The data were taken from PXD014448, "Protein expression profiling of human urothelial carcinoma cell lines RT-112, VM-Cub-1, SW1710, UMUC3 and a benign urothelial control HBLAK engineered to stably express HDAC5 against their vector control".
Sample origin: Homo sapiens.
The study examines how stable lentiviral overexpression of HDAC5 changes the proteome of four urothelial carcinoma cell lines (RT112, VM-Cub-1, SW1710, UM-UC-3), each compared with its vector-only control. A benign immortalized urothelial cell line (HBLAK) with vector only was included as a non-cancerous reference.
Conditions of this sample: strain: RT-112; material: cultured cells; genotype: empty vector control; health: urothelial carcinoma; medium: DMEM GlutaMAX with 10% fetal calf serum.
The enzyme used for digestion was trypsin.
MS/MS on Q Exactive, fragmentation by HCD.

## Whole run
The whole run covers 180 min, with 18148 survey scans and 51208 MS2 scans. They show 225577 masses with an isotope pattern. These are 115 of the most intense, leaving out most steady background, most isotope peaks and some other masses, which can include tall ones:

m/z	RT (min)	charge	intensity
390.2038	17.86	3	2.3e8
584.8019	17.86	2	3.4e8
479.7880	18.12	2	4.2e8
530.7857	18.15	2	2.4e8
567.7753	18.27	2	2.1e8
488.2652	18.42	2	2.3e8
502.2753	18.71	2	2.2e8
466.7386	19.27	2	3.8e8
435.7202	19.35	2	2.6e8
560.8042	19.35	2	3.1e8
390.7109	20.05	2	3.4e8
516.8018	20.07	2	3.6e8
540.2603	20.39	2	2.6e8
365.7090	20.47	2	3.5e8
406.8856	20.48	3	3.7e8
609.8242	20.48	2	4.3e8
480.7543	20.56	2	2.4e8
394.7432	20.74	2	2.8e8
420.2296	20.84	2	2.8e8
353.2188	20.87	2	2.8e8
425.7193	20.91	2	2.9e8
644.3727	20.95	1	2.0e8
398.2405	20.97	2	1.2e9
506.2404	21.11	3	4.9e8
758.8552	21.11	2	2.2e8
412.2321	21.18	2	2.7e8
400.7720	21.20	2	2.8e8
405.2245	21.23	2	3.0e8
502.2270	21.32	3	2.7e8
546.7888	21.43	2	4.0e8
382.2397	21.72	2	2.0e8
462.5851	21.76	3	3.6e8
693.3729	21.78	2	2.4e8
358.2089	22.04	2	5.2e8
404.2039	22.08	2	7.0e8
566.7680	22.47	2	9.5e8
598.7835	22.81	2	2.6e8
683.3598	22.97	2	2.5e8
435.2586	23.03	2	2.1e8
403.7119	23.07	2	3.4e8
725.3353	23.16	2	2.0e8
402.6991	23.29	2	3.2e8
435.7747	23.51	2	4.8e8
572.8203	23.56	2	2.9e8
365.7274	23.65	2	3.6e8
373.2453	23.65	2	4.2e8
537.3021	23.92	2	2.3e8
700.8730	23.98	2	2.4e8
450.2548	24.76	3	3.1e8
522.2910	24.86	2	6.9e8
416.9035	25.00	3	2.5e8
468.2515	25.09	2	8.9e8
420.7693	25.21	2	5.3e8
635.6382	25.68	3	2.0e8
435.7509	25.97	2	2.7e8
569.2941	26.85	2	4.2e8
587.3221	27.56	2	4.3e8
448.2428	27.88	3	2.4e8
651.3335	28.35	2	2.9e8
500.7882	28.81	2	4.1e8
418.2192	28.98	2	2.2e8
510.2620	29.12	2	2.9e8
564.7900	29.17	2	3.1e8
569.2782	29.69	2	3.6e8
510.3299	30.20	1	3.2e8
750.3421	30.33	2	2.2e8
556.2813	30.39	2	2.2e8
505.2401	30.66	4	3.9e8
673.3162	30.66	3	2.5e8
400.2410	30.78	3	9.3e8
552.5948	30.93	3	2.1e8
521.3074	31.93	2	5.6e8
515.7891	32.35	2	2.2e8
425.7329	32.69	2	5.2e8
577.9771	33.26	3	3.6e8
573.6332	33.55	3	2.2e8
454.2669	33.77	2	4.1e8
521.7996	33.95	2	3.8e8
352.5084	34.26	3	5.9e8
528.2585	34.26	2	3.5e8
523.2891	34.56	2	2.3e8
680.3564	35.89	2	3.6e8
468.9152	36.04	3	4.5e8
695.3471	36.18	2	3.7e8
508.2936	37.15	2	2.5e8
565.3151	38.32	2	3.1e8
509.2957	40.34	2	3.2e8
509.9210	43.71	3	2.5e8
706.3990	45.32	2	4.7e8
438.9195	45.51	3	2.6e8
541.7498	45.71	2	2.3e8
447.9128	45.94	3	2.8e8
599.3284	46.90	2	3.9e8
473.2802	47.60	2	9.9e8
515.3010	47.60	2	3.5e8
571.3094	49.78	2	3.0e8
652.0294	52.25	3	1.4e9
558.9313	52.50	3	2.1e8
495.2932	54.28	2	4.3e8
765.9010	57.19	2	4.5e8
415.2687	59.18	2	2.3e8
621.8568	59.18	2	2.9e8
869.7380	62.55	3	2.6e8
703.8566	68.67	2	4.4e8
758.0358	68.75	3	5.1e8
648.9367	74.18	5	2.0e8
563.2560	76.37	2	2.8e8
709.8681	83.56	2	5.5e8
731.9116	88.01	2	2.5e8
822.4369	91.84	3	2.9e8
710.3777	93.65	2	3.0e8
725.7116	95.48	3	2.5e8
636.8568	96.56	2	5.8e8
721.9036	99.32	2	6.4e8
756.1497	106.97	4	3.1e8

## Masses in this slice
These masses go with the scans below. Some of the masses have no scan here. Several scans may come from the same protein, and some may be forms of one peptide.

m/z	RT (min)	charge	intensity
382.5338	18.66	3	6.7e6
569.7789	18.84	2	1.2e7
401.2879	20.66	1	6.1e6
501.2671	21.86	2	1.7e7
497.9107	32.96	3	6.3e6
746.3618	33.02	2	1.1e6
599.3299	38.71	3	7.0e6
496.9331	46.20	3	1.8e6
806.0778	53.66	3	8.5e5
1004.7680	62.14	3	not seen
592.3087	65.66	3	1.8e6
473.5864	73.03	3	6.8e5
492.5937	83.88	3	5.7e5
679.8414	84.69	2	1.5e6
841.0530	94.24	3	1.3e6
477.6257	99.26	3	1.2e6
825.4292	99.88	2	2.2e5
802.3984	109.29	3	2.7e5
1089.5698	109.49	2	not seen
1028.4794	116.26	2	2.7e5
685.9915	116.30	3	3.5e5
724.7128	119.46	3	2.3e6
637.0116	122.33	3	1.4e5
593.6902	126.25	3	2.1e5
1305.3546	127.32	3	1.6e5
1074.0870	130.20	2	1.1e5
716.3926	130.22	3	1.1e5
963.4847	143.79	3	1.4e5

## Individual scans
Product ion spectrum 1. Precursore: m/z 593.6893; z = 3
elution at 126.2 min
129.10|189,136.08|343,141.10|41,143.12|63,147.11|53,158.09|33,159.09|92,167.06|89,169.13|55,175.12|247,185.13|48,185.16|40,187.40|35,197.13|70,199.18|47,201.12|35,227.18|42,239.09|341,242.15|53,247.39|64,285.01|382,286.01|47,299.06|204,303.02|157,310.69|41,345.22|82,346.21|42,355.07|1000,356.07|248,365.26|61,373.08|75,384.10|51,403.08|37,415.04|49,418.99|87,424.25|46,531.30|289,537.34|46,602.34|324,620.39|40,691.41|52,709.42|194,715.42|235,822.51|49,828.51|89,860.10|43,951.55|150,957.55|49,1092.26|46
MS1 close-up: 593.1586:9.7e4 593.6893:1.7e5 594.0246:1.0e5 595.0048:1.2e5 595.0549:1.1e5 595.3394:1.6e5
Interpretation: PVVQLTAIEILAWGLR
Estimated confidence: secure
Source protein: Myoferlin (MYOF, Q9NZM1)
Ions assigned: y_1-NH3 (158.09), imm W (159.09), a_2 (169.13), y_1 (175.12), b_2 (197.13), y_3 (345.22), b_4 (424.25), y_4 (531.30), b_5 (537.34), y_5 (602.34), b_7-H2O (691.41), b_7 (709.42), y_6 (715.42), b_8 (822.51), y_7 (828.51), b_9 (951.55), y_8 (957.55)

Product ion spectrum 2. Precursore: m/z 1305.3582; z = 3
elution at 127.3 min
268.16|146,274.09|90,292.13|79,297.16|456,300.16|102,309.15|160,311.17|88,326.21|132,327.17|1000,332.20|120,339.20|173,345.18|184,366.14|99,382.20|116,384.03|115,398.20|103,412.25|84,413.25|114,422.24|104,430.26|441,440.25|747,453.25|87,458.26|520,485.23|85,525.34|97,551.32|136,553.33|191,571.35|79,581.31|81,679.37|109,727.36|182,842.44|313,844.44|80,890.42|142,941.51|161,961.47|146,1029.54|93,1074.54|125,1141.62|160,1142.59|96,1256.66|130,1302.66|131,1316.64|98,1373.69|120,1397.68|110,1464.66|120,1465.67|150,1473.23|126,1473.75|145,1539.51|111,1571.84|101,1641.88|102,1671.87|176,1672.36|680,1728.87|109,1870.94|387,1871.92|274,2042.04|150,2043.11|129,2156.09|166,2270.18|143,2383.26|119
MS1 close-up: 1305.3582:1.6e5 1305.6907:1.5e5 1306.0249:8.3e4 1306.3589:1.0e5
Interpretation: SLSGLLPAQTSLEYALLDAVTQ[Deamidated]QEKDSLVYQYLQK
Estimated confidence: outside chance
Also possible: SLSGLLPAQTSLEYALLDAVTQQ[Deamidated]EKDSLVYQYLQK (outside chance); SLSGLLPAQTSLEYALLDAVTQQEKDSLVYQYLQK at M+1 (outside chance)
Source protein: NHL repeat-containing protein 2 (NHLRC2, Q8NBF2), if the peptide is right
Ions assigned (first sequence): YQ internal (292.13), PAQ internal (297.16), LDA internal (300.16), b_4-H2O (327.17), b_4 (345.18), PAQT internal (398.20), a_5 (430.26), b_5-H2O (440.25), b_5 (458.26), y_4 (551.32), b_6-H2O (553.33), b_6 (571.35), y_5 (679.37), y_6 (842.44), y_7 (941.51), y_9 (1141.62), y_10 (1256.66), y_23++ (1373.69), y_25++ (1473.75), y_13 (1641.88), y_29++ (1672.36), y_30++ (1728.87), y_15 (1871.92), y_17 (2042.04), b_20 (2043.11), y_19 (2270.18), y_20 (2383.26)

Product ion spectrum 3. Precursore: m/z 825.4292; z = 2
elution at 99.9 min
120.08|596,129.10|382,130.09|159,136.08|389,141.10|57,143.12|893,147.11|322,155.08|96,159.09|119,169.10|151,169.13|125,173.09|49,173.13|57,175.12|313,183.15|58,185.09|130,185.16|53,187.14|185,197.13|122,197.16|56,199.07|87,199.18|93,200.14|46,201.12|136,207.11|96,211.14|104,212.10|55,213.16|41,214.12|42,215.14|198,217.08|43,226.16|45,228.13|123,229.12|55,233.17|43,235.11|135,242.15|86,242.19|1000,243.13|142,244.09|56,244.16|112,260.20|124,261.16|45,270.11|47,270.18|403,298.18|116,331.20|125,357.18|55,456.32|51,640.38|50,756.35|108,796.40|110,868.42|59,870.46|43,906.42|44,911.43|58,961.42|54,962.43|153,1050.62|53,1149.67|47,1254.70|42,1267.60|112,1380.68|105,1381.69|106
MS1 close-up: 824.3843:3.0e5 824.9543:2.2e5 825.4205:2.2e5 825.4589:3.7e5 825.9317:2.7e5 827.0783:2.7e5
Interpretation: [Carbamidomethyl]-LVIDQIDNGFFSPK
Estimated confidence: favoured
Source protein: Glycogen phosphorylase, liver form (PYGL, P06737), if the peptide is right
Ions assigned: imm F (120.08), y_1-H2O (129.10), y_1-NH3 (130.09), a_1 (143.12), y_1 (147.11), SP internal (185.09), VI-CO internal (185.16), ID-CO internal (201.12), FS-CO internal (207.11), VI internal (213.16), y_2-H2O (226.16), ID internal (229.12), FS internal (235.11), QI internal (242.15), a_2 (242.19), DQ internal (244.09), y_2 (244.16), b_2 (270.18), y_3 (331.20), IDQ internal (357.18), y_7 (796.40), y_8 (911.43), y_11 (1267.60), y_12 (1380.68), y_12 iso1 (1381.69)

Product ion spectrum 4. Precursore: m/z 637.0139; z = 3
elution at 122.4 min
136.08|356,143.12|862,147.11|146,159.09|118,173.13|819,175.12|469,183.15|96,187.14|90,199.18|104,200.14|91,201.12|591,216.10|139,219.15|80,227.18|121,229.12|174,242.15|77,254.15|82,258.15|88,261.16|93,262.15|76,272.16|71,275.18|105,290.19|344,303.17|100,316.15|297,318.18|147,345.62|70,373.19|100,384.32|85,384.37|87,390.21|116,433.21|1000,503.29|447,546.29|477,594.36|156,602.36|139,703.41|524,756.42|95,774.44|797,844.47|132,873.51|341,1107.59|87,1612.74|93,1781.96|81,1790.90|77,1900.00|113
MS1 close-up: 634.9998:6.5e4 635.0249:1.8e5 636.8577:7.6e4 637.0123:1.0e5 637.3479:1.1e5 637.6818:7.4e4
Interpretation: [Carbamidomethyl]-LFDIFSQQVATVIQSR
Estimated confidence: favoured
Source protein: Vacuolar protein sorting-associated protein 35 (VPS35, Q96QK1), if the peptide is right
Ions assigned: a_1 (143.12), TV-CO internal (173.13), y_1 (175.12), TV internal (201.12), SQ internal (216.10), DI internal (229.12), IQ internal (242.15), IF internal (261.16), y_2 (262.15), a_2 (290.19), b_2 (318.18), y_3 (390.21), b_3 (433.21), y_4 (503.29), b_4 (546.29), y_5 (602.36), y_6 (703.41), y_7-H2O (756.42), y_7 (774.44), y_8 (873.51)

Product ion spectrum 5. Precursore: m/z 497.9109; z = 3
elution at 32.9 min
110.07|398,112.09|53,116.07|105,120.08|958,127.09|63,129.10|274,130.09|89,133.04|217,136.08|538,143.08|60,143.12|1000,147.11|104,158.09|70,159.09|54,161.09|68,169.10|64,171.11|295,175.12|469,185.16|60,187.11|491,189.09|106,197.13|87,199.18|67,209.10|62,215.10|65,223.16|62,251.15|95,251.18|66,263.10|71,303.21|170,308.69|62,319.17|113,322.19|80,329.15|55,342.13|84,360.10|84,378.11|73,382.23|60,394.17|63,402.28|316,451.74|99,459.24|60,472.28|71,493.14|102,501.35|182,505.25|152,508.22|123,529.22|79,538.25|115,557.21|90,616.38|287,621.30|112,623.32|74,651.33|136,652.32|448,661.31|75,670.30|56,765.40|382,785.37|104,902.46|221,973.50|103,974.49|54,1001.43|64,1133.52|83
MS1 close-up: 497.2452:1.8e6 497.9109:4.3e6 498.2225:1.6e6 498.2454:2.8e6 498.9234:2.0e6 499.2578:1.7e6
Interpretation: AVSTC[Carbamidomethyl]AHLFWSGR
Estimated confidence: secure
Source protein: Vacuolar protein sorting-associated protein 35 (VPS35, Q96QK1)
Ions assigned: imm H (110.07), imm R-NH3 (112.09), imm F (120.08), imm C(cam) (133.04), a_2 (143.12), y_1-NH3 (158.09), imm W (159.09), ST-CO internal (161.09), VS-H2O internal (169.10), b_2 (171.11), y_1 (175.12), VS internal (187.11), ST internal (189.09), AH internal (209.10), HL-CO internal (223.16), HL internal (251.15), y_3 (319.17), AHL internal (322.19), y_7++ (451.74), y_4 (505.25), y_5 (652.32), y_11++ (661.31), y_6 (765.40), y_7 (902.46), y_8 (973.50), y_9 (1133.52)

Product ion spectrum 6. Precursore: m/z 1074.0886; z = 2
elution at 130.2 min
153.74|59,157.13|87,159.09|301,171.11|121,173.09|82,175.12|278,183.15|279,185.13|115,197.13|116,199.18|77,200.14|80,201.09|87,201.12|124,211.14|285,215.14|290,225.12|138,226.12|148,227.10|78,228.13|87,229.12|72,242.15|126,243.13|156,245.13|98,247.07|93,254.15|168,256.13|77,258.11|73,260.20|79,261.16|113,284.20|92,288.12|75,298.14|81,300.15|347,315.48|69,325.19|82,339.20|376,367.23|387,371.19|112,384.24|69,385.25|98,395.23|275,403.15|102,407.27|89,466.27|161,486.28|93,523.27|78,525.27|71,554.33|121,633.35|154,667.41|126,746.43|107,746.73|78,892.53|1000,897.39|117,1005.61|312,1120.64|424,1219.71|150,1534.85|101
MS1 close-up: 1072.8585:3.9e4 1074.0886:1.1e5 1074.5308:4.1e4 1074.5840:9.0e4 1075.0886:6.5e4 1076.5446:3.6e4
Interpretation: ELGLAESDIVDIPQLFFLK
Estimated confidence: secure
Source protein: Protein-arginine deiminase type-1 (PADI1, Q9ULC6)
Ions assigned: LA-CO internal (157.13), LG internal (171.11), AE-CO internal (173.09), IP-CO internal (183.15), LA internal (185.13), AE internal (201.09), DI-CO internal (201.12), IP internal (211.14), a_2 (215.14), b_2-H2O (225.12), PQ internal (226.12), DI internal (229.12), QL internal (242.15), b_2 (243.13), y_2 (260.20), LF internal (261.16), LGL internal (284.20), AES internal (288.12), b_3 (300.15), IPQ internal (339.20), GLAE internal (371.19), b_4-H2O (395.23), AESD internal (403.15), y_3 (407.27), b_5-H2O (466.27), y_4 (554.33), y_5 (667.41), PQLFFL internal (746.43), y_7 (892.53), y_8 (1005.61), y_9 (1120.64), y_10 (1219.71), y_13 (1534.85)

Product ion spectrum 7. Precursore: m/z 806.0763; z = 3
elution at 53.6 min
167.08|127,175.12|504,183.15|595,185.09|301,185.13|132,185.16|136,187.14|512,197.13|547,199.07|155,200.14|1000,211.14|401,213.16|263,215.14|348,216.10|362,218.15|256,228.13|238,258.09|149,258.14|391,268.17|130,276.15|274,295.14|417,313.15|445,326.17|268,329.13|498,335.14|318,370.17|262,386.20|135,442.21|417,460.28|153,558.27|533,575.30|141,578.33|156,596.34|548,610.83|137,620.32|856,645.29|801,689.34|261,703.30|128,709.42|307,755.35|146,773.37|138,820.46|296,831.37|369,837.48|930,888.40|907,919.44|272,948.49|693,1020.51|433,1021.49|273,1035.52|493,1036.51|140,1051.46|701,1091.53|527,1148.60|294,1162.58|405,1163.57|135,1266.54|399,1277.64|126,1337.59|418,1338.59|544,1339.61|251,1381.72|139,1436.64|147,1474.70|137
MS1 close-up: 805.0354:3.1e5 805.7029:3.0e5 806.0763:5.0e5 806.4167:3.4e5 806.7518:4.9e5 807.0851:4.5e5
Interpretation: unassigned
Some peaks fit a peptide that may have been co-isolated: NGYELSPTAAANFTR, charge 2, m/z 806.39; its peaks: y_1 (175.12), b_3 (335.14), y_9 (948.49), y_10 (1035.52), y_11 (1148.60), y_12 (1277.64)

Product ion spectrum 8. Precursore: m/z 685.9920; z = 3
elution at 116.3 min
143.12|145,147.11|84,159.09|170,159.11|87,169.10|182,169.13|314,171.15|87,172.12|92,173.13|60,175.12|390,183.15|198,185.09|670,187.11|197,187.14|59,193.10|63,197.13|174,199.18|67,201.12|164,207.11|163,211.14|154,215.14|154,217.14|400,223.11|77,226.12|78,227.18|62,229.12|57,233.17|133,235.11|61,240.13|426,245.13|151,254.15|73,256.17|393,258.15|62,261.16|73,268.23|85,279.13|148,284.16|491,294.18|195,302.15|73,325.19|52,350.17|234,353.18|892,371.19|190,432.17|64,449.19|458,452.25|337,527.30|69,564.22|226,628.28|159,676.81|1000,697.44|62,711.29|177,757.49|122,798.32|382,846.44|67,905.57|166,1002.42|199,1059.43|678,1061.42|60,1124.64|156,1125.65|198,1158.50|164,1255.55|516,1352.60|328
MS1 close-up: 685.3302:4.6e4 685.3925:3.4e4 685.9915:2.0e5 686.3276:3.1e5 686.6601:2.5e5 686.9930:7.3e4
Interpretation: [Acetyl]-AAVSVYAPPVGGFSFDNC[Carbamidomethyl]R
Estimated confidence: secure
Source protein: Proteasome subunit beta type-7 (PSMB7, Q99436)
Ions assigned: VS-CO internal (159.11), AP internal (169.10), PV-CO internal (169.13), y_1 (175.12), b_2 (185.09), VS internal (187.11), PV internal (197.13), YA-CO internal (207.11), YA internal (235.11), AVS-H2O internal (240.13), PVG internal (254.15), a_3 (256.17), AVS internal (258.15), b_3 (284.16), PPV internal (294.18), SVY internal (350.17), b_4-H2O (353.18), b_4 (371.19), y_3-NH3 (432.17), y_3 (449.19), b_5-H2O (452.25), y_4 (564.22), y_11++ (628.28), y_12++ (676.81), y_5 (711.29), y_6 (798.32), y_8 (1002.42), y_9 (1059.43), y_10 (1158.50), y_11 (1255.55), y_12 (1352.60)

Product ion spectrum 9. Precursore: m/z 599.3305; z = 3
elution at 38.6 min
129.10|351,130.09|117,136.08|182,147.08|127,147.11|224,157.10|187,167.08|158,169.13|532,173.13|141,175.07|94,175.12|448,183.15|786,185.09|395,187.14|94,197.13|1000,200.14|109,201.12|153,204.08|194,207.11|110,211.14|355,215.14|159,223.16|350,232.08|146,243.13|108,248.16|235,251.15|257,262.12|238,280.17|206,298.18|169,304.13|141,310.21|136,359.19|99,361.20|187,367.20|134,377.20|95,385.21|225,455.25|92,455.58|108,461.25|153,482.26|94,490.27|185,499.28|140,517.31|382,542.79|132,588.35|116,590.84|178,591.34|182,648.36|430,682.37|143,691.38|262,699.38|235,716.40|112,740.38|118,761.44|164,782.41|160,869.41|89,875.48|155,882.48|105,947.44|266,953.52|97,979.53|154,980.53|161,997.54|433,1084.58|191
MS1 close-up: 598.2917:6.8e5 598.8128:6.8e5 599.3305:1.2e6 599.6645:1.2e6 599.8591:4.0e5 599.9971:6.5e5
Interpretation: AFLTGVDPILGHQ[Deamidated]LSAR
Estimated confidence: outside chance
Also possible: SKRSYSLSELSVLQAK (outside chance)
Different peptides fit this precursor.
Source protein: Integrator complex subunit 5 (INTS5, Q6P9B9), if the peptide is right
Ions assigned (first sequence): y_1 (175.12), y_7++ (385.21), b_5 (490.27), y_13++ (682.37), y_8 (882.48)

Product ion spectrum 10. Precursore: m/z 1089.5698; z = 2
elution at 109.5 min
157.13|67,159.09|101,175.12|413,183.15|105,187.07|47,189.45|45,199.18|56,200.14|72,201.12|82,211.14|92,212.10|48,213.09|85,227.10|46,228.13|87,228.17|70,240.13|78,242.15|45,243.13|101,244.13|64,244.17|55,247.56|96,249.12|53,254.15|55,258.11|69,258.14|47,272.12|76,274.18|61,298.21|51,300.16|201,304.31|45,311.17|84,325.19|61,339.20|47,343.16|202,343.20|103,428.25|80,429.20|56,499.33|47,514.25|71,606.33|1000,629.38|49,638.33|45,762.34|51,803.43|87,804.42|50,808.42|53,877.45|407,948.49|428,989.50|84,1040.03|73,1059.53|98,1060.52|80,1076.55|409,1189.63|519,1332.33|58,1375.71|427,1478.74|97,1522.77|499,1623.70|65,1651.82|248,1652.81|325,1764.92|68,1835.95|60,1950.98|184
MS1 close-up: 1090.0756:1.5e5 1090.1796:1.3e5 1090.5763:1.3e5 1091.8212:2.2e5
Interpretation: VKDALEFWLQAGVDGFQVR
Estimated confidence: secure
Source protein: Amino acid transporter heavy chain SLC3A2 (SLC3A2, P08195)
Ions assigned: imm W (159.09), y_1 (175.12), DA internal (187.07), QV-CO internal (200.14), b_2-NH3 (211.14), QV internal (228.13), b_2 (228.17), LQ internal (242.15), LE internal (243.13), KD internal (244.13), GVD internal (272.12), y_2 (274.18), DAL internal (300.16), b_3-H2O (325.19), AGVD internal (343.16), b_3 (343.20), KDAL internal (428.25), DALE internal (429.20), y_5 (606.33), b_7 (803.43), y_8 (877.45), y_9 (948.49), b_8 (989.50), y_18++ (1040.03), y_10-NH3 (1059.53), y_10 (1076.55), y_11 (1189.63), y_12 (1375.71), y_13 (1522.77), y_14 (1651.82), y_14 iso1 (1652.81), y_15 (1764.92), y_16 (1835.95), y_17 (1950.98)

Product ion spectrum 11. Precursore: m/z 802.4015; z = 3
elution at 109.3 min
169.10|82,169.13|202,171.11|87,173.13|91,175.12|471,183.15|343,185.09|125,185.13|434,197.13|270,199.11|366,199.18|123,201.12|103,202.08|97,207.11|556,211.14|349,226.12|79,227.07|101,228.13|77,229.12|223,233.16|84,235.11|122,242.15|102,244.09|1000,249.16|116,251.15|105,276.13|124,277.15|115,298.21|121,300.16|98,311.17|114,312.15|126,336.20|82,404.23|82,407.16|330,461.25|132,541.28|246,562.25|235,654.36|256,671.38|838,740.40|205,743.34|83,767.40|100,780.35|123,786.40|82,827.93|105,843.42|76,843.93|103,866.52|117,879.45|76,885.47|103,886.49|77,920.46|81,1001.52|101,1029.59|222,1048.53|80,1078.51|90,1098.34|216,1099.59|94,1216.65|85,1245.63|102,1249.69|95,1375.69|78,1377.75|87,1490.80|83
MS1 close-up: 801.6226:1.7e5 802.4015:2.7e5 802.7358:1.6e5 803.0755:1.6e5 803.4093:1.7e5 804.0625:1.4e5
Interpretation: DQYLLSPVNC[Carbamidomethyl]WYLVLHQTR
Estimated confidence: probable
Source protein: SLIT-ROBO Rho GTPase-activating protein 3 (SRGAP3, O43295)
Ions assigned: y_1 (175.12), b_2-NH3 (227.07), b_2 (244.09), PVN internal (311.17), y_3 (404.23), b_3 (407.16), y_4 (541.28), y_5 (654.36), y_12-NH3++ (786.40), y_13++ (843.42), y_7 (866.52), b_16++ (1001.52), y_8 (1029.59), y_10 (1375.69)

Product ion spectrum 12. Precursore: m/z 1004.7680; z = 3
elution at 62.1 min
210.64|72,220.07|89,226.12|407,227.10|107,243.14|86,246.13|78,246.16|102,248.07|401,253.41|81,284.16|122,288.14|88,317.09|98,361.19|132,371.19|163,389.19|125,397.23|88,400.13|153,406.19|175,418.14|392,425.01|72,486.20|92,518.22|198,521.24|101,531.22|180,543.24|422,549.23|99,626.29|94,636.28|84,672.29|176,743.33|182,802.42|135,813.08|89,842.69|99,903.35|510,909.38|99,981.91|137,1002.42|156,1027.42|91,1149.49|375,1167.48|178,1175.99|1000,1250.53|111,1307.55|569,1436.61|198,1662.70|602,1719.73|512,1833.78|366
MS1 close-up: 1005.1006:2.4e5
Interpretation: C[Carbamidomethyl]SSTLLPGAYENGPEEGTFVC[Carbamidomethyl]AEHC[Carbamidomethyl]AR
Estimated confidence: secure
Source protein: MICAL-like protein 1 (MICALL1, Q8N3F8)
Ions assigned: a_2 (220.07), PGA internal (226.12), PE internal (227.10), y_2 (246.16), b_2 (248.07), b_3-H2O (317.09), y_3 (406.19), b_4-H2O (418.14), PGAYE internal (518.22), a_5 (521.24), b_5-H2O (531.22), y_4 (543.24), b_5 (549.23), y_5 (672.29), y_6 (743.33), y_7 (903.35), y_17++ (981.91), y_8 (1002.42), y_9 (1149.49), y_21-NH3++ (1167.48), y_21++ (1175.99), y_10 (1250.53), y_11 (1307.55), y_12 (1436.61), y_14 (1662.70), y_15 (1719.73), y_16 (1833.78)

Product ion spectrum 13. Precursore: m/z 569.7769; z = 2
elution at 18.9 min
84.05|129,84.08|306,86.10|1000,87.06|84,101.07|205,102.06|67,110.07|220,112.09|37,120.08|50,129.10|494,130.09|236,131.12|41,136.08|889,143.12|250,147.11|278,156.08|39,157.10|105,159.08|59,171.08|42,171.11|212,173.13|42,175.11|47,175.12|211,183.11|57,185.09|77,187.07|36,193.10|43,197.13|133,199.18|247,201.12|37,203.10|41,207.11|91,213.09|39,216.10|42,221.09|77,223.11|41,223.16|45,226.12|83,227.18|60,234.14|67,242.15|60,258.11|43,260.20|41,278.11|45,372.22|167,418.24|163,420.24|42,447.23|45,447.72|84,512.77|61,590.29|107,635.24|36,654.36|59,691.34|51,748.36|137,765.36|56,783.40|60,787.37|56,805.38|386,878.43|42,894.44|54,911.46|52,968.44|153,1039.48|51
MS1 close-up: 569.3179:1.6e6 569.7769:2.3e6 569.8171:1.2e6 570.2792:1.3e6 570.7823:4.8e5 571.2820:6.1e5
Interpretation: VAYGGTGDAATR
Estimated confidence: secure
Source protein: Aldehyde dehydrogenase, dimeric NADP-preferring (ALDH3A1, P30838)
Ions assigned: imm R-NH3 (112.09), imm Y (136.08), a_2 (143.12), b_2 (171.11), y_1 (175.12), GGT internal (216.10), DAA internal (258.11), YGG internal (278.11), y_4 (418.24), y_6 (590.29), y_7 (691.34), y_8 (748.36), y_9-H2O (787.37), y_9 (805.38), y_10 (968.44), y_11 (1039.48)
Further peaks fit a co-eluting peptide: ILQEHEQIK, charge 2, m/z 569.32; its peaks: y_1 (147.11), b_2 (227.18), y_2 (260.20), y_5 (654.36), y_6 (783.40), b_7 (878.43), y_7 (911.46)

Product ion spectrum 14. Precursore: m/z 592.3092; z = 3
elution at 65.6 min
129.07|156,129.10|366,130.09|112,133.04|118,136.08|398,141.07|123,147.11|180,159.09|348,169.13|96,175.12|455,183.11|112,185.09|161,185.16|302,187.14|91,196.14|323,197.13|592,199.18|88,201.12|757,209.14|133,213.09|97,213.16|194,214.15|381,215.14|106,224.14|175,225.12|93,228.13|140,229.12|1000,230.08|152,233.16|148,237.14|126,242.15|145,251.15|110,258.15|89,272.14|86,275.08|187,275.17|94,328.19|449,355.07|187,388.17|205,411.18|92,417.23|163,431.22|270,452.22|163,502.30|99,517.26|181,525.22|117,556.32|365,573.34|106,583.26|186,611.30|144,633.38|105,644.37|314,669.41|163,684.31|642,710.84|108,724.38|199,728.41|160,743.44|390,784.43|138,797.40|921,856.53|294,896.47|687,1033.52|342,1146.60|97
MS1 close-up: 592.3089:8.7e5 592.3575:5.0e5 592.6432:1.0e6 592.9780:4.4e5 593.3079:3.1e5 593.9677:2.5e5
Interpretation: QLLNC[Carbamidomethyl]LHVITMYNR
Estimated confidence: secure
Source protein: Glycogen phosphorylase, liver form (PYGL, P06737)
Ions assigned: imm C(cam) (133.04), imm Y (136.08), y_1 (175.12), a_2 (214.15), b_2-H2O (224.14), b_2-NH3 (225.12), b_2 (242.15), y_2-NH3 (272.14), LNC[Carbamidomethyl] internal (388.17), C[Carbamidomethyl]LH internal (411.18), b_7-H2O++ (431.22), y_3 (452.22), y_8++ (517.26), NC[Carbamidomethyl]LH internal (525.22), y_4 (583.26), b_5-H2O (611.30), y_5 (684.31), y_11++ (710.84), b_6-H2O (724.38), y_6 (797.40), y_7 (896.47), y_8 (1033.52), y_9 (1146.60)

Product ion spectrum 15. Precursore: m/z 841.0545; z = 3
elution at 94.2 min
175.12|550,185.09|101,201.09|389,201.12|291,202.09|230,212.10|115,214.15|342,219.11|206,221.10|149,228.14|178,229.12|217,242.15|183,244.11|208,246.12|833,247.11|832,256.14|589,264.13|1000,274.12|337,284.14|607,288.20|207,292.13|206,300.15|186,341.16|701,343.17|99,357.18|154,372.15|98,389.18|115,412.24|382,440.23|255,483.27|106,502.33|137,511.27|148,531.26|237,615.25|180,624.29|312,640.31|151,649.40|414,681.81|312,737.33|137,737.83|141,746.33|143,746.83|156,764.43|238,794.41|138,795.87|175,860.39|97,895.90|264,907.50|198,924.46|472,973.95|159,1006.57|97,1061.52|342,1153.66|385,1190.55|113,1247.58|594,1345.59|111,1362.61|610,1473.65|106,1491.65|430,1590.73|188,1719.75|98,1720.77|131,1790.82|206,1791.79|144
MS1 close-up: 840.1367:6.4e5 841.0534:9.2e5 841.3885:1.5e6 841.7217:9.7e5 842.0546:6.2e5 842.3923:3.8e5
Interpretation: QYPWGVAEVEN[Deamidated]GEHC[Carbamidomethyl]DFTILR
Estimated confidence: secure
Source protein: Septin-7 (SEPTIN7, Q16181)
Ions assigned: y_1 (175.12), AE internal (201.09), EV-CO internal (201.12), GVA internal (228.14), EV internal (229.12), WG internal (244.11), PW-CO internal (256.14), a_2 (264.13), b_2-H2O (274.12), PW internal (284.14), y_2 (288.20), b_2 (292.13), VAE internal (300.15), PWG internal (341.16), WGV internal (343.17), GVAE internal (357.18), b_3-NH3 (372.15), b_3 (389.18), PWGV internal (440.23), y_4 (502.33), PWGVA internal (511.27), y_8++ (531.26), b_5-NH3 (615.25), y_10++ (624.29), PWGVAE internal (640.31), y_5 (649.40), y_11++ (681.81), y_12-H2O++ (737.33), y_12-NH3++ (737.83), y_12++ (746.33), y_12++ iso1 (746.83), y_6 (764.43), y_13++ (795.87), y_14++ (860.39), y_15++ (895.90), y_7 (924.46), y_17++ (973.95), y_8 (1061.52), y_9 (1190.55), y_10 (1247.58), y_11-NH3 (1345.59), y_11 (1362.61), y_12-H2O (1473.65), y_12 (1491.65), y_13 (1590.73), y_14 (1719.75), y_14 iso1 (1720.77), y_15 (1790.82)

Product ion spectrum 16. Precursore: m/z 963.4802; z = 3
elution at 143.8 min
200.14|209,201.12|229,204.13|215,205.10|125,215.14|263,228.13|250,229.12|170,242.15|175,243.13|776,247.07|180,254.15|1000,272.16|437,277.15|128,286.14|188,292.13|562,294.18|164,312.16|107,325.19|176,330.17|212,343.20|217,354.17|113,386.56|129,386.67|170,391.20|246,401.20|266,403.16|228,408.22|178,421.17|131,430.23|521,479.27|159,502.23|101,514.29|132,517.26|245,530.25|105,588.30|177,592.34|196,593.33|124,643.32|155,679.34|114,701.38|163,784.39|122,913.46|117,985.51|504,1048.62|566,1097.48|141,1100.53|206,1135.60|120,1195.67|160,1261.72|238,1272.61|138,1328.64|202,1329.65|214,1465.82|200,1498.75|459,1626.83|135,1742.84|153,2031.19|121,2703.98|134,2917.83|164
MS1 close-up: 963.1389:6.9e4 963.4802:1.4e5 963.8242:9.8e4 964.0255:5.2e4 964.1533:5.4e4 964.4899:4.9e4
Interpretation: ASLEIEYQVLDGAGLDIDFHLASPEGK at M+1
Estimated confidence: uncertain
Also possible: ASLEIEYQ[Deamidated]VLDGAGLDIDFHLASPEGK (outside chance)
A deamidated peptide is hard to tell from a heavier isotope of the unmodified one.
Source protein: Transmembrane emp24 domain-containing protein 5 (TMED5, Q9Y3A6)
Ions assigned (first sequence): y_2 (204.13), AGL internal (242.15), b_3-H2O (254.15), b_3 (272.16), y_6-NH3++ (286.14), SLE-H2O internal (312.16), SLE internal (330.17), YQV internal (391.20), b_4 (401.20), EYQ-H2O internal (403.16), EYQ internal (421.17), y_4 (430.23), y_5 (517.26), y_6 (588.30), b_6 (643.32), y_7 (701.38), y_9 (985.51), y_10 (1100.53), y_12 (1328.64), y_12 iso1 (1329.65), y_14 (1498.75)

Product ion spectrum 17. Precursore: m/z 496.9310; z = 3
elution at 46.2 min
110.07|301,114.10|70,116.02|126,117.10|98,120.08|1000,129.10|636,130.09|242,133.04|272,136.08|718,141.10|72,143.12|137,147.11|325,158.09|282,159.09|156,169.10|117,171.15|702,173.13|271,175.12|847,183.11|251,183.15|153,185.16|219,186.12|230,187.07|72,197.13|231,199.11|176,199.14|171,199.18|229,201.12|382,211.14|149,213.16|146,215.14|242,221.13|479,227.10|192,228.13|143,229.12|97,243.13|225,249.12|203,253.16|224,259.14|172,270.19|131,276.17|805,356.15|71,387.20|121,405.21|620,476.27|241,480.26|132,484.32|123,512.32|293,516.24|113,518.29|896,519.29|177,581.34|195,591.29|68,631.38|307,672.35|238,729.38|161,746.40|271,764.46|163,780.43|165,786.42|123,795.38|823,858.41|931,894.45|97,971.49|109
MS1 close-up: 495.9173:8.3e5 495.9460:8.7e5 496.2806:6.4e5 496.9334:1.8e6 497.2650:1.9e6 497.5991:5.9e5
Interpretation: LRLEC[Carbamidomethyl]ADLLETR
Estimated confidence: probable
Source protein: Aspartate--tRNA ligase, mitochondrial (DARS2, Q6PI48)
Ions assigned: imm C(cam) (133.04), y_1-NH3 (158.09), y_1 (175.12), b_2-NH3 (253.16), y_2-NH3 (259.14), b_2 (270.19), y_2 (276.17), y_3-H2O (387.20), y_3 (405.21), a_4 (484.32), b_4 (512.32), y_4 (518.29), y_5 (631.38), b_5 (672.35), y_6-NH3 (729.38), y_6 (746.40), b_7 (858.41), b_8 (971.49)

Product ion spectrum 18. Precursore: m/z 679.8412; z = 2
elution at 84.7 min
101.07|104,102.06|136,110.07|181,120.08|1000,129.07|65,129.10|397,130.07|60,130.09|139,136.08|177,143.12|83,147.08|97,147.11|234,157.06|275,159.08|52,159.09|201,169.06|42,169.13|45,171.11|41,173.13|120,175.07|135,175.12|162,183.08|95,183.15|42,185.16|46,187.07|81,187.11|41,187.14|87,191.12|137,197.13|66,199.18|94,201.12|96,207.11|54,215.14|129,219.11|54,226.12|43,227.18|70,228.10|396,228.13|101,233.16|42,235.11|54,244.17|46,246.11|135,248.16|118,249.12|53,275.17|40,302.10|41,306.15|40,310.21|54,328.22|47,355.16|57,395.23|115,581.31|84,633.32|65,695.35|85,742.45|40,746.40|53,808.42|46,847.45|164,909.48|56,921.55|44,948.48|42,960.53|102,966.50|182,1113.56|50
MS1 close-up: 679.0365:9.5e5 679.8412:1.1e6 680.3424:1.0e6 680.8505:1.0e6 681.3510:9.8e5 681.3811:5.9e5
Interpretation: SSAFGTLNWFTK
Estimated confidence: secure
Source protein: Anoctamin-6 (ANO6, Q4KMQ2)
Ions assigned: imm F (120.08), y_1-H2O (129.10), y_1-NH3 (130.09), a_2 (147.08), y_1 (147.11), b_2-H2O (157.06), SA internal (159.08), imm W (159.09), b_2 (175.07), TL-CO internal (187.14), AF-CO internal (191.12), TL-H2O internal (197.13), TL internal (215.14), AF internal (219.11), b_3-H2O (228.10), LN internal (228.13), b_3 (246.11), y_2 (248.16), FT internal (249.12), SAF internal (306.15), y_3 (395.23), y_4 (581.31), y_5 (695.35), y_6 (808.42), y_7 (909.48), y_8-H2O (948.48), y_8 (966.50), y_9 (1113.56)

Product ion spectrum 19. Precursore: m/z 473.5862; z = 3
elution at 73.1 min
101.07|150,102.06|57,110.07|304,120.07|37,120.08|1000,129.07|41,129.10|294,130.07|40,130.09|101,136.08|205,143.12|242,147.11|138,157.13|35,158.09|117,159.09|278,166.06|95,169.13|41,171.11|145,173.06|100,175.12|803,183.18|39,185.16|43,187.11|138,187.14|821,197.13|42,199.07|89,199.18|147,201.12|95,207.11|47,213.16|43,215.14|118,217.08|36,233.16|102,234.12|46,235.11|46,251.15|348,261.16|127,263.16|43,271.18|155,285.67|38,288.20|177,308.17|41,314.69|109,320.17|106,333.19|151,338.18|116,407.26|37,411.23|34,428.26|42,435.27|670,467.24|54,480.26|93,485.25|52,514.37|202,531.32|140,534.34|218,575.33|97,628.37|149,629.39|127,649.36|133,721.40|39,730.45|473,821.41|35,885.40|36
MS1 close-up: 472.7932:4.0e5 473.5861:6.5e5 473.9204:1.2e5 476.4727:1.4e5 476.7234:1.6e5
Interpretation: LHSFLGDDVFLR
Estimated confidence: secure
Source protein: Glycogen phosphorylase, liver form (PYGL, P06737)
Ions assigned: imm H (110.07), imm F (120.08), LG-CO internal (143.12), y_1-NH3 (158.09), LG internal (171.11), GD internal (173.06), y_1 (175.12), SF-CO internal (207.11), FL-CO internal (233.16), b_4-H2O++ (234.12), SF internal (235.11), b_2 (251.15), FL internal (261.16), y_2-NH3 (271.18), y_2 (288.20), b_3-H2O (320.17), b_3 (338.18), y_3 (435.27), b_4-H2O (467.24), b_4 (485.25), y_4 (534.34), y_5 (649.36), y_7 (821.41), b_8 (885.40)

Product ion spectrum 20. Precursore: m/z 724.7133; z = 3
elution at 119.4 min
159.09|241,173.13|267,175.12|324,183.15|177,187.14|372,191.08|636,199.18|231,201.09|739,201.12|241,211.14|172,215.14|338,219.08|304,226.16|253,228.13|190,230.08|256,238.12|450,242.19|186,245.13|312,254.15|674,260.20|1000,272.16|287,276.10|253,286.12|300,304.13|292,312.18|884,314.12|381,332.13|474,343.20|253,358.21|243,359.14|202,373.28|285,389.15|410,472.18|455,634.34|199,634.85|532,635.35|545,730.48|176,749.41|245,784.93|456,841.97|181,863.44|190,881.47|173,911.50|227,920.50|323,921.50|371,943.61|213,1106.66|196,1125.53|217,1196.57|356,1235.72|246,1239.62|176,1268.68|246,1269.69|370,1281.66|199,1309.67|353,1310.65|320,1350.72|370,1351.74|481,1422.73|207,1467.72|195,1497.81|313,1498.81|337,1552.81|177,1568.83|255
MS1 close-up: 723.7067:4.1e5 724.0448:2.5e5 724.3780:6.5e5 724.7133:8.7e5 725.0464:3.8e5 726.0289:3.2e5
Interpretation: GPLGDPGPRGPPGLPGTAMKGDK
Estimated confidence: uncertain
Source protein: Collagen alpha-1(VII) chain (COL7A1, Q02388), if the peptide is right
Ions assigned: b_14++ (634.85), b_14++ iso1 (635.35), b_19++ (863.44), b_14 (1268.68), b_14 iso1 (1269.69), b_16 (1422.73)

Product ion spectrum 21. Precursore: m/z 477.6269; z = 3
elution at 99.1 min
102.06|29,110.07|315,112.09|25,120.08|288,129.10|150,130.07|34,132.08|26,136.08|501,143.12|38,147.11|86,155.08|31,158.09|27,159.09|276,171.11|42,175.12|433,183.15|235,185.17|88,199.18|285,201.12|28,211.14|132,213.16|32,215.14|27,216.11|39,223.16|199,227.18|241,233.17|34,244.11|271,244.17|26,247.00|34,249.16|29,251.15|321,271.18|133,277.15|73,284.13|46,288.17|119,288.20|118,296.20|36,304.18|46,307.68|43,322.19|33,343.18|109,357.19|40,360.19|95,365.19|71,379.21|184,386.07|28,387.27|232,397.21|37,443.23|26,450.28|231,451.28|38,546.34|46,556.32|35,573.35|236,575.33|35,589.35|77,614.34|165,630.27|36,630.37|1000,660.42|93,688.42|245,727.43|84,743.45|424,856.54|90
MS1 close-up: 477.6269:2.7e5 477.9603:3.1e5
Interpretation: HLAGVPLIGWVLR
Estimated confidence: secure
Source protein: N-acylneuraminate cytidylyltransferase (CMAS, Q8NFW8)
Ions assigned: imm H (110.07), imm R-NH3 (112.09), IG-CO internal (143.12), y_1-NH3 (158.09), imm W (159.09), IG internal (171.11), y_1 (175.12), PL-CO internal (183.15), VL-CO internal (185.17), LI-CO internal (199.18), PL internal (211.14), VL internal (213.16), GW-CO internal (216.11), a_2 (223.16), LI internal (227.18), GW internal (244.11), b_2 (251.15), y_2-NH3 (271.18), b_6++ (288.17), y_2 (288.20), b_3-H2O (304.18), b_3 (322.19), GWV internal (343.18), IGW internal (357.19), b_4 (379.21), y_3 (387.27), y_4 (573.35), b_6 (575.33), y_5 (630.37), a_7 (660.42), b_7 (688.42), y_6 (743.45), y_7 (856.54)

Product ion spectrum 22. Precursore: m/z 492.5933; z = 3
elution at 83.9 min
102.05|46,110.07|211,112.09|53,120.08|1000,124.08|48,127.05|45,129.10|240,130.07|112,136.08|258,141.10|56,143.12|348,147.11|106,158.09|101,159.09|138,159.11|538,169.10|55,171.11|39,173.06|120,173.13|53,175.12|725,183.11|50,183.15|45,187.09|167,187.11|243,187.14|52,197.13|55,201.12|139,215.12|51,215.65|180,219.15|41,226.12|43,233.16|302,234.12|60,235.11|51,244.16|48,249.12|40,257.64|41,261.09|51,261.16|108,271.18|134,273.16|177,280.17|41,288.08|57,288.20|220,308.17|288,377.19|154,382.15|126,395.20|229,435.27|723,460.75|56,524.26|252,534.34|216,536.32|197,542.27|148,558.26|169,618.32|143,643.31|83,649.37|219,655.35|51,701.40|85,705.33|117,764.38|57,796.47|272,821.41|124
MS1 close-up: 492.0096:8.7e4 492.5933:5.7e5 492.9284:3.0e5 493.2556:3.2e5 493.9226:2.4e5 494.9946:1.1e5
Relative to scan 19, the neutral mass is about 57.02 Da heavier. The peaks in common include scan 19's y_1, y_2, y_3, y_4, y_5 and y_7. Moved by the same mass: that scan's b_2 to 308.17, b_3 to 395.20, b_4 to 542.27.
Interpretation: [Carbamidomethyl]-LHSFLGDDVFLR
Estimated confidence: probable
Source protein: Glycogen phosphorylase, liver form (PYGL, P06737)
Ions assigned: imm H (110.07), imm R-NH3 (112.09), imm F (120.08), a_1 (143.12), y_1-NH3 (158.09), b_1 (171.11), GD internal (173.06), y_1 (175.12), FL-CO internal (233.16), SF internal (235.11), FL internal (261.16), y_2-NH3 (271.18), a_2 (280.17), GDD internal (288.08), y_2 (288.20), b_2 (308.17), b_3-H2O (377.19), b_3 (395.20), y_3 (435.27), b_4-H2O (524.26), y_4 (534.34), b_4 (542.27), y_5 (649.37), b_5 (655.35), y_6 (764.38), y_7 (821.41)

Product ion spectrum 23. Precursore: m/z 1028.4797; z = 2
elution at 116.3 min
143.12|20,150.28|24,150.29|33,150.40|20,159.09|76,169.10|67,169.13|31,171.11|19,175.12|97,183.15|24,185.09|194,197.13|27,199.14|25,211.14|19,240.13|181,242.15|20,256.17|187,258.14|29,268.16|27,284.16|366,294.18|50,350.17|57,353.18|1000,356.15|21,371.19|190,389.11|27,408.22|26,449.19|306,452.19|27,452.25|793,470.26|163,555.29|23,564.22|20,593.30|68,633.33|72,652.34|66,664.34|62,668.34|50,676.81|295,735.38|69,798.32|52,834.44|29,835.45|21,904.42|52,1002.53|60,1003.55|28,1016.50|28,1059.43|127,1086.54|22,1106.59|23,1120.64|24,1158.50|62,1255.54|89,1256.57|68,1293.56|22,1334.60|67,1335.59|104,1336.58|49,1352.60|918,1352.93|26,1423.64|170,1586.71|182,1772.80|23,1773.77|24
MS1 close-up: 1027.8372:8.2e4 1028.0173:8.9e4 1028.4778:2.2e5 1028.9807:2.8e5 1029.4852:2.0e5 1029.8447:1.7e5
Same neutral mass as scan 8, in a different charge state and at about the same time. Recurring here: scan 8's y_3, y_4, y_6, y_9, y_10, y_11, y_12 and y_12++.
Interpretation: [Acetyl]-AAVSVYAPPVGGFSFDNC[Carbamidomethyl]R
Estimated confidence: secure
Source protein: Proteasome subunit beta type-7 (PSMB7, Q99436)
Ions assigned: AV-CO internal (143.12), AP internal (169.10), PV-CO internal (169.13), AV internal (171.11), y_1 (175.12), b_2 (185.09), PV internal (197.13), AVS-H2O internal (240.13), a_3 (256.17), AVS internal (258.14), b_3 (284.16), PPV internal (294.18), SVY internal (350.17), b_4-H2O (353.18), b_4 (371.19), PPVGG internal (408.22), y_3 (449.19), b_5-H2O (452.25), b_5 (470.26), PPVGGF internal (555.29), y_4 (564.22), b_6 (633.33), y_12++ (676.81), y_6 (798.32), y_9 (1059.43), y_10 (1158.50), y_11 (1255.54), y_12-H2O (1334.60), y_12-NH3 (1335.59), y_12 (1352.60), y_13 (1423.64), y_14 (1586.71), y_16 (1772.80)

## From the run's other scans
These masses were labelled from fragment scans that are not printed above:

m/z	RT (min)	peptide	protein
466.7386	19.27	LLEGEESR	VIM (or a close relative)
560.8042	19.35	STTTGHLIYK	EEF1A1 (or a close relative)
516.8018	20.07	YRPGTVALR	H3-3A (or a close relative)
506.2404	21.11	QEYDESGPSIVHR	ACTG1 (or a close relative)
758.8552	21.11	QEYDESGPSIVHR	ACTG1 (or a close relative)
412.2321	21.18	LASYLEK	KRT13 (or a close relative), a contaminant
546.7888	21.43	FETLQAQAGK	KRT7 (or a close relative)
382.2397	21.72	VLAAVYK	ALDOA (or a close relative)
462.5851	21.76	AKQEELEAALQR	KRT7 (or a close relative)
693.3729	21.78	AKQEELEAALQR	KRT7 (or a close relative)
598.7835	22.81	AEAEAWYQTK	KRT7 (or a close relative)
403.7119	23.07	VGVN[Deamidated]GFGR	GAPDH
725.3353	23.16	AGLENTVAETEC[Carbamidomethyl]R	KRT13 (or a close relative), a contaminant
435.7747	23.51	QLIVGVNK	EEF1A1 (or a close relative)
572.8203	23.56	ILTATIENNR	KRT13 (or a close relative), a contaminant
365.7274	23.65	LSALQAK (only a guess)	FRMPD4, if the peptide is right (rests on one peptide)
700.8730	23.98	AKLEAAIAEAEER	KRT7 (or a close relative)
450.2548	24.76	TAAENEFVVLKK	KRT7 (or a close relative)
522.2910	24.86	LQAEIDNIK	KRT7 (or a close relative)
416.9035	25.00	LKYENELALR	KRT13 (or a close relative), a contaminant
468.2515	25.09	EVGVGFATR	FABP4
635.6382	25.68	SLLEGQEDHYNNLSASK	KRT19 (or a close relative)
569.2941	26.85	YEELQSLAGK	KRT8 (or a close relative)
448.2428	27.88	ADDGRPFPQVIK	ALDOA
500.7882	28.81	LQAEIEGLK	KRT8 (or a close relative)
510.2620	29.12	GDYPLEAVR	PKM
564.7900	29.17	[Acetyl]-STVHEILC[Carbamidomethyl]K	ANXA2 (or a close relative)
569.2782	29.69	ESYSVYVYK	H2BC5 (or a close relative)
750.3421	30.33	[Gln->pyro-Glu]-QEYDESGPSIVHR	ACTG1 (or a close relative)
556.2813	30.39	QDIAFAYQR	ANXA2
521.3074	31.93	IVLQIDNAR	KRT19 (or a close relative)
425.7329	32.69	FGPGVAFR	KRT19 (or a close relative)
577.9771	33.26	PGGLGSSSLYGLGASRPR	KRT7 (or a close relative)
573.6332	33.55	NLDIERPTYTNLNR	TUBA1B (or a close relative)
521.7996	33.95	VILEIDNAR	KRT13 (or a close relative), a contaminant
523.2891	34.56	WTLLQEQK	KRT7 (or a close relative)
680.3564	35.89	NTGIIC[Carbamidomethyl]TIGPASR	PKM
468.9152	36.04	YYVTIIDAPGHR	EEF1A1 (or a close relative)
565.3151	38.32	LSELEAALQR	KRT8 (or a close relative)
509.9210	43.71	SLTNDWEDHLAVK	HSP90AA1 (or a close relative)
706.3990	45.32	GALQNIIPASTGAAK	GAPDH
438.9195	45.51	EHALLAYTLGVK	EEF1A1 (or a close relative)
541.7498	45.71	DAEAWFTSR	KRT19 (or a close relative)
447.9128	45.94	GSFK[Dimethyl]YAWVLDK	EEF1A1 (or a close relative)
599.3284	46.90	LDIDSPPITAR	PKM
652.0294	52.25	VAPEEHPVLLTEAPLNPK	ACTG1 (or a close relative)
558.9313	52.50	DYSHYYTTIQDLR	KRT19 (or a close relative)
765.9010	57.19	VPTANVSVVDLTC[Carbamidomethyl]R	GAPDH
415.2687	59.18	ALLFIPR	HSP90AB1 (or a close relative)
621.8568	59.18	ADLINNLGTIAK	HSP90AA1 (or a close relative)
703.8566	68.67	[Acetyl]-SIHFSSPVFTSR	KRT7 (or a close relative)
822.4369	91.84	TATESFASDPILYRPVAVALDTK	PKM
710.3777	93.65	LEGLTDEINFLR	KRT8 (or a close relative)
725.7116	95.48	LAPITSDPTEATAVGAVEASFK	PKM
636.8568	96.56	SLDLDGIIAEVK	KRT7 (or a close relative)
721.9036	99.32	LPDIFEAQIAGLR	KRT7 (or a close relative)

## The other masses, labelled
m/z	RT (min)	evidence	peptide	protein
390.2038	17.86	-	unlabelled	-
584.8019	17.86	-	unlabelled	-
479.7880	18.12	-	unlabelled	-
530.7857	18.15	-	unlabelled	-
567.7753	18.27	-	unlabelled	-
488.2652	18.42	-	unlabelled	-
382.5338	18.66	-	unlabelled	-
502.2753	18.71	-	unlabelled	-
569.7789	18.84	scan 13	VAYGGTGDAATR	ALDH3A1
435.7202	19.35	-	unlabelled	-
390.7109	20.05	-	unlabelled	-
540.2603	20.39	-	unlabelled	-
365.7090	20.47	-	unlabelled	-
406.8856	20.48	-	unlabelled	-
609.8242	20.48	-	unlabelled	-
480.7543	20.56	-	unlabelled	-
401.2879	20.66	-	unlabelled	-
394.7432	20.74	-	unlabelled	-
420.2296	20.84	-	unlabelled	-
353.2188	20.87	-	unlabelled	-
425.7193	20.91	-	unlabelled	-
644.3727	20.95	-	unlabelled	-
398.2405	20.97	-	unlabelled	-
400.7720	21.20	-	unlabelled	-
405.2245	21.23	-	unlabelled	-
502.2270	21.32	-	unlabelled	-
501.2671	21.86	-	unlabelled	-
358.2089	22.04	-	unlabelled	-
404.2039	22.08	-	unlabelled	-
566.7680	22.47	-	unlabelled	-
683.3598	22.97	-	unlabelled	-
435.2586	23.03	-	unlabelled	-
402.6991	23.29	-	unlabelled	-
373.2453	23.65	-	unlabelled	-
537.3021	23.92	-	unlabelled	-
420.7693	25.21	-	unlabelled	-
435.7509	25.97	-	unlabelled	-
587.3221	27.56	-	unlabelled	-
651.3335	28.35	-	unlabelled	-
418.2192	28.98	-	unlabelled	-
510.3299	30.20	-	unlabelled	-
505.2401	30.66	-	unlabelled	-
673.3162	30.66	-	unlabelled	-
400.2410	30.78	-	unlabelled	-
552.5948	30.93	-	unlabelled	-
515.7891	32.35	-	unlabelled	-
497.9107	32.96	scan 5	AVSTC[Carbamidomethyl]AHLFWSGR	VPS35
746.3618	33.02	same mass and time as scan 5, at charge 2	AVSTC[Carbamidomethyl]AHLFWSGR	VPS35
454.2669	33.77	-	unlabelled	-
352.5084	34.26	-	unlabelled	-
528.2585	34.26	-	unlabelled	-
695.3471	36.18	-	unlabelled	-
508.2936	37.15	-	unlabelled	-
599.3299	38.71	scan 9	AFLTGVDPILGHQ[Deamidated]LSAR (only a guess)	INTS5, if the peptide is right
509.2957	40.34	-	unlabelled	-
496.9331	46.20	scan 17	LRLEC[Carbamidomethyl]ADLLETR	DARS2
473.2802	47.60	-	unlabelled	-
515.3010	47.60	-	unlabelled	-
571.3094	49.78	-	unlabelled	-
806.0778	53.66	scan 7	unlabelled	-
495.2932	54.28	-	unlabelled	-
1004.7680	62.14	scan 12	C[Carbamidomethyl]SSTLLPGAYENGPEEGTFVC[Carbamidomethyl]AEHC[Carbamidomethyl]AR	MICALL1
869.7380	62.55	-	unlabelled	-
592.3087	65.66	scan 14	QLLNC[Carbamidomethyl]LHVITMYNR	PYGL
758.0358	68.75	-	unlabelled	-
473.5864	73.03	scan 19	LHSFLGDDVFLR	PYGL
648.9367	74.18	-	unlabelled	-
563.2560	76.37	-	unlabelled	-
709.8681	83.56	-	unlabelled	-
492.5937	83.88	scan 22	[Carbamidomethyl]-LHSFLGDDVFLR	PYGL
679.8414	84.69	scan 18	SSAFGTLNWFTK	ANO6
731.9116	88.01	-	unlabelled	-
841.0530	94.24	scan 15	QYPWGVAEVEN[Deamidated]GEHC[Carbamidomethyl]DFTILR	SEPTIN7
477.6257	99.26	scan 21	HLAGVPLIGWVLR	CMAS
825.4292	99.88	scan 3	[Carbamidomethyl]-LVIDQIDNGFFSPK (uncertain)	PYGL, if the peptide is right
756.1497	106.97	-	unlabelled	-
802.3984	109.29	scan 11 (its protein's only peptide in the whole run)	DQYLLSPVNC[Carbamidomethyl]WYLVLHQTR	SRGAP3 (rests on one peptide)
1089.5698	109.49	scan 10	VKDALEFWLQAGVDGFQVR	SLC3A2
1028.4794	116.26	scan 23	[Acetyl]-AAVSVYAPPVGGFSFDNC[Carbamidomethyl]R	PSMB7
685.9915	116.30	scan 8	[Acetyl]-AAVSVYAPPVGGFSFDNC[Carbamidomethyl]R	PSMB7
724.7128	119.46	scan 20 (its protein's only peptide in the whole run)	GPLGDPGPRGPPGLPGTAMKGDK (uncertain)	COL7A1, if the peptide is right (rests on one peptide)
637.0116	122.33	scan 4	[Carbamidomethyl]-LFDIFSQQVATVIQSR (uncertain)	VPS35, if the peptide is right
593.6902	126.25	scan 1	PVVQLTAIEILAWGLR	MYOF
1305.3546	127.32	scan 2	SLSGLLPAQTSLEYALLDAVTQ[Deamidated]QEKDSLVYQYLQK (only a guess)	NHLRC2, if the peptide is right
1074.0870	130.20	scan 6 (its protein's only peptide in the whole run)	ELGLAESDIVDIPQLFFLK	PADI1 (rests on one peptide)
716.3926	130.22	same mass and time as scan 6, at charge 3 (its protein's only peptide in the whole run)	ELGLAESDIVDIPQLFFLK	PADI1 (rests on one peptide)
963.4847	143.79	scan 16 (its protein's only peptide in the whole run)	ASLEIEYQVLDGAGLDIDFHLASPEGK at M+1 (uncertain)	TMED5 (rests on one peptide)

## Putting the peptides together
- Scans 14, 19 and 22: 2 peptides of Glycogen phosphorylase, liver form (PYGL, P06737). These scans cover residues 522-533 and 577-590 of its 847 residues. Scan 3 may belong here too.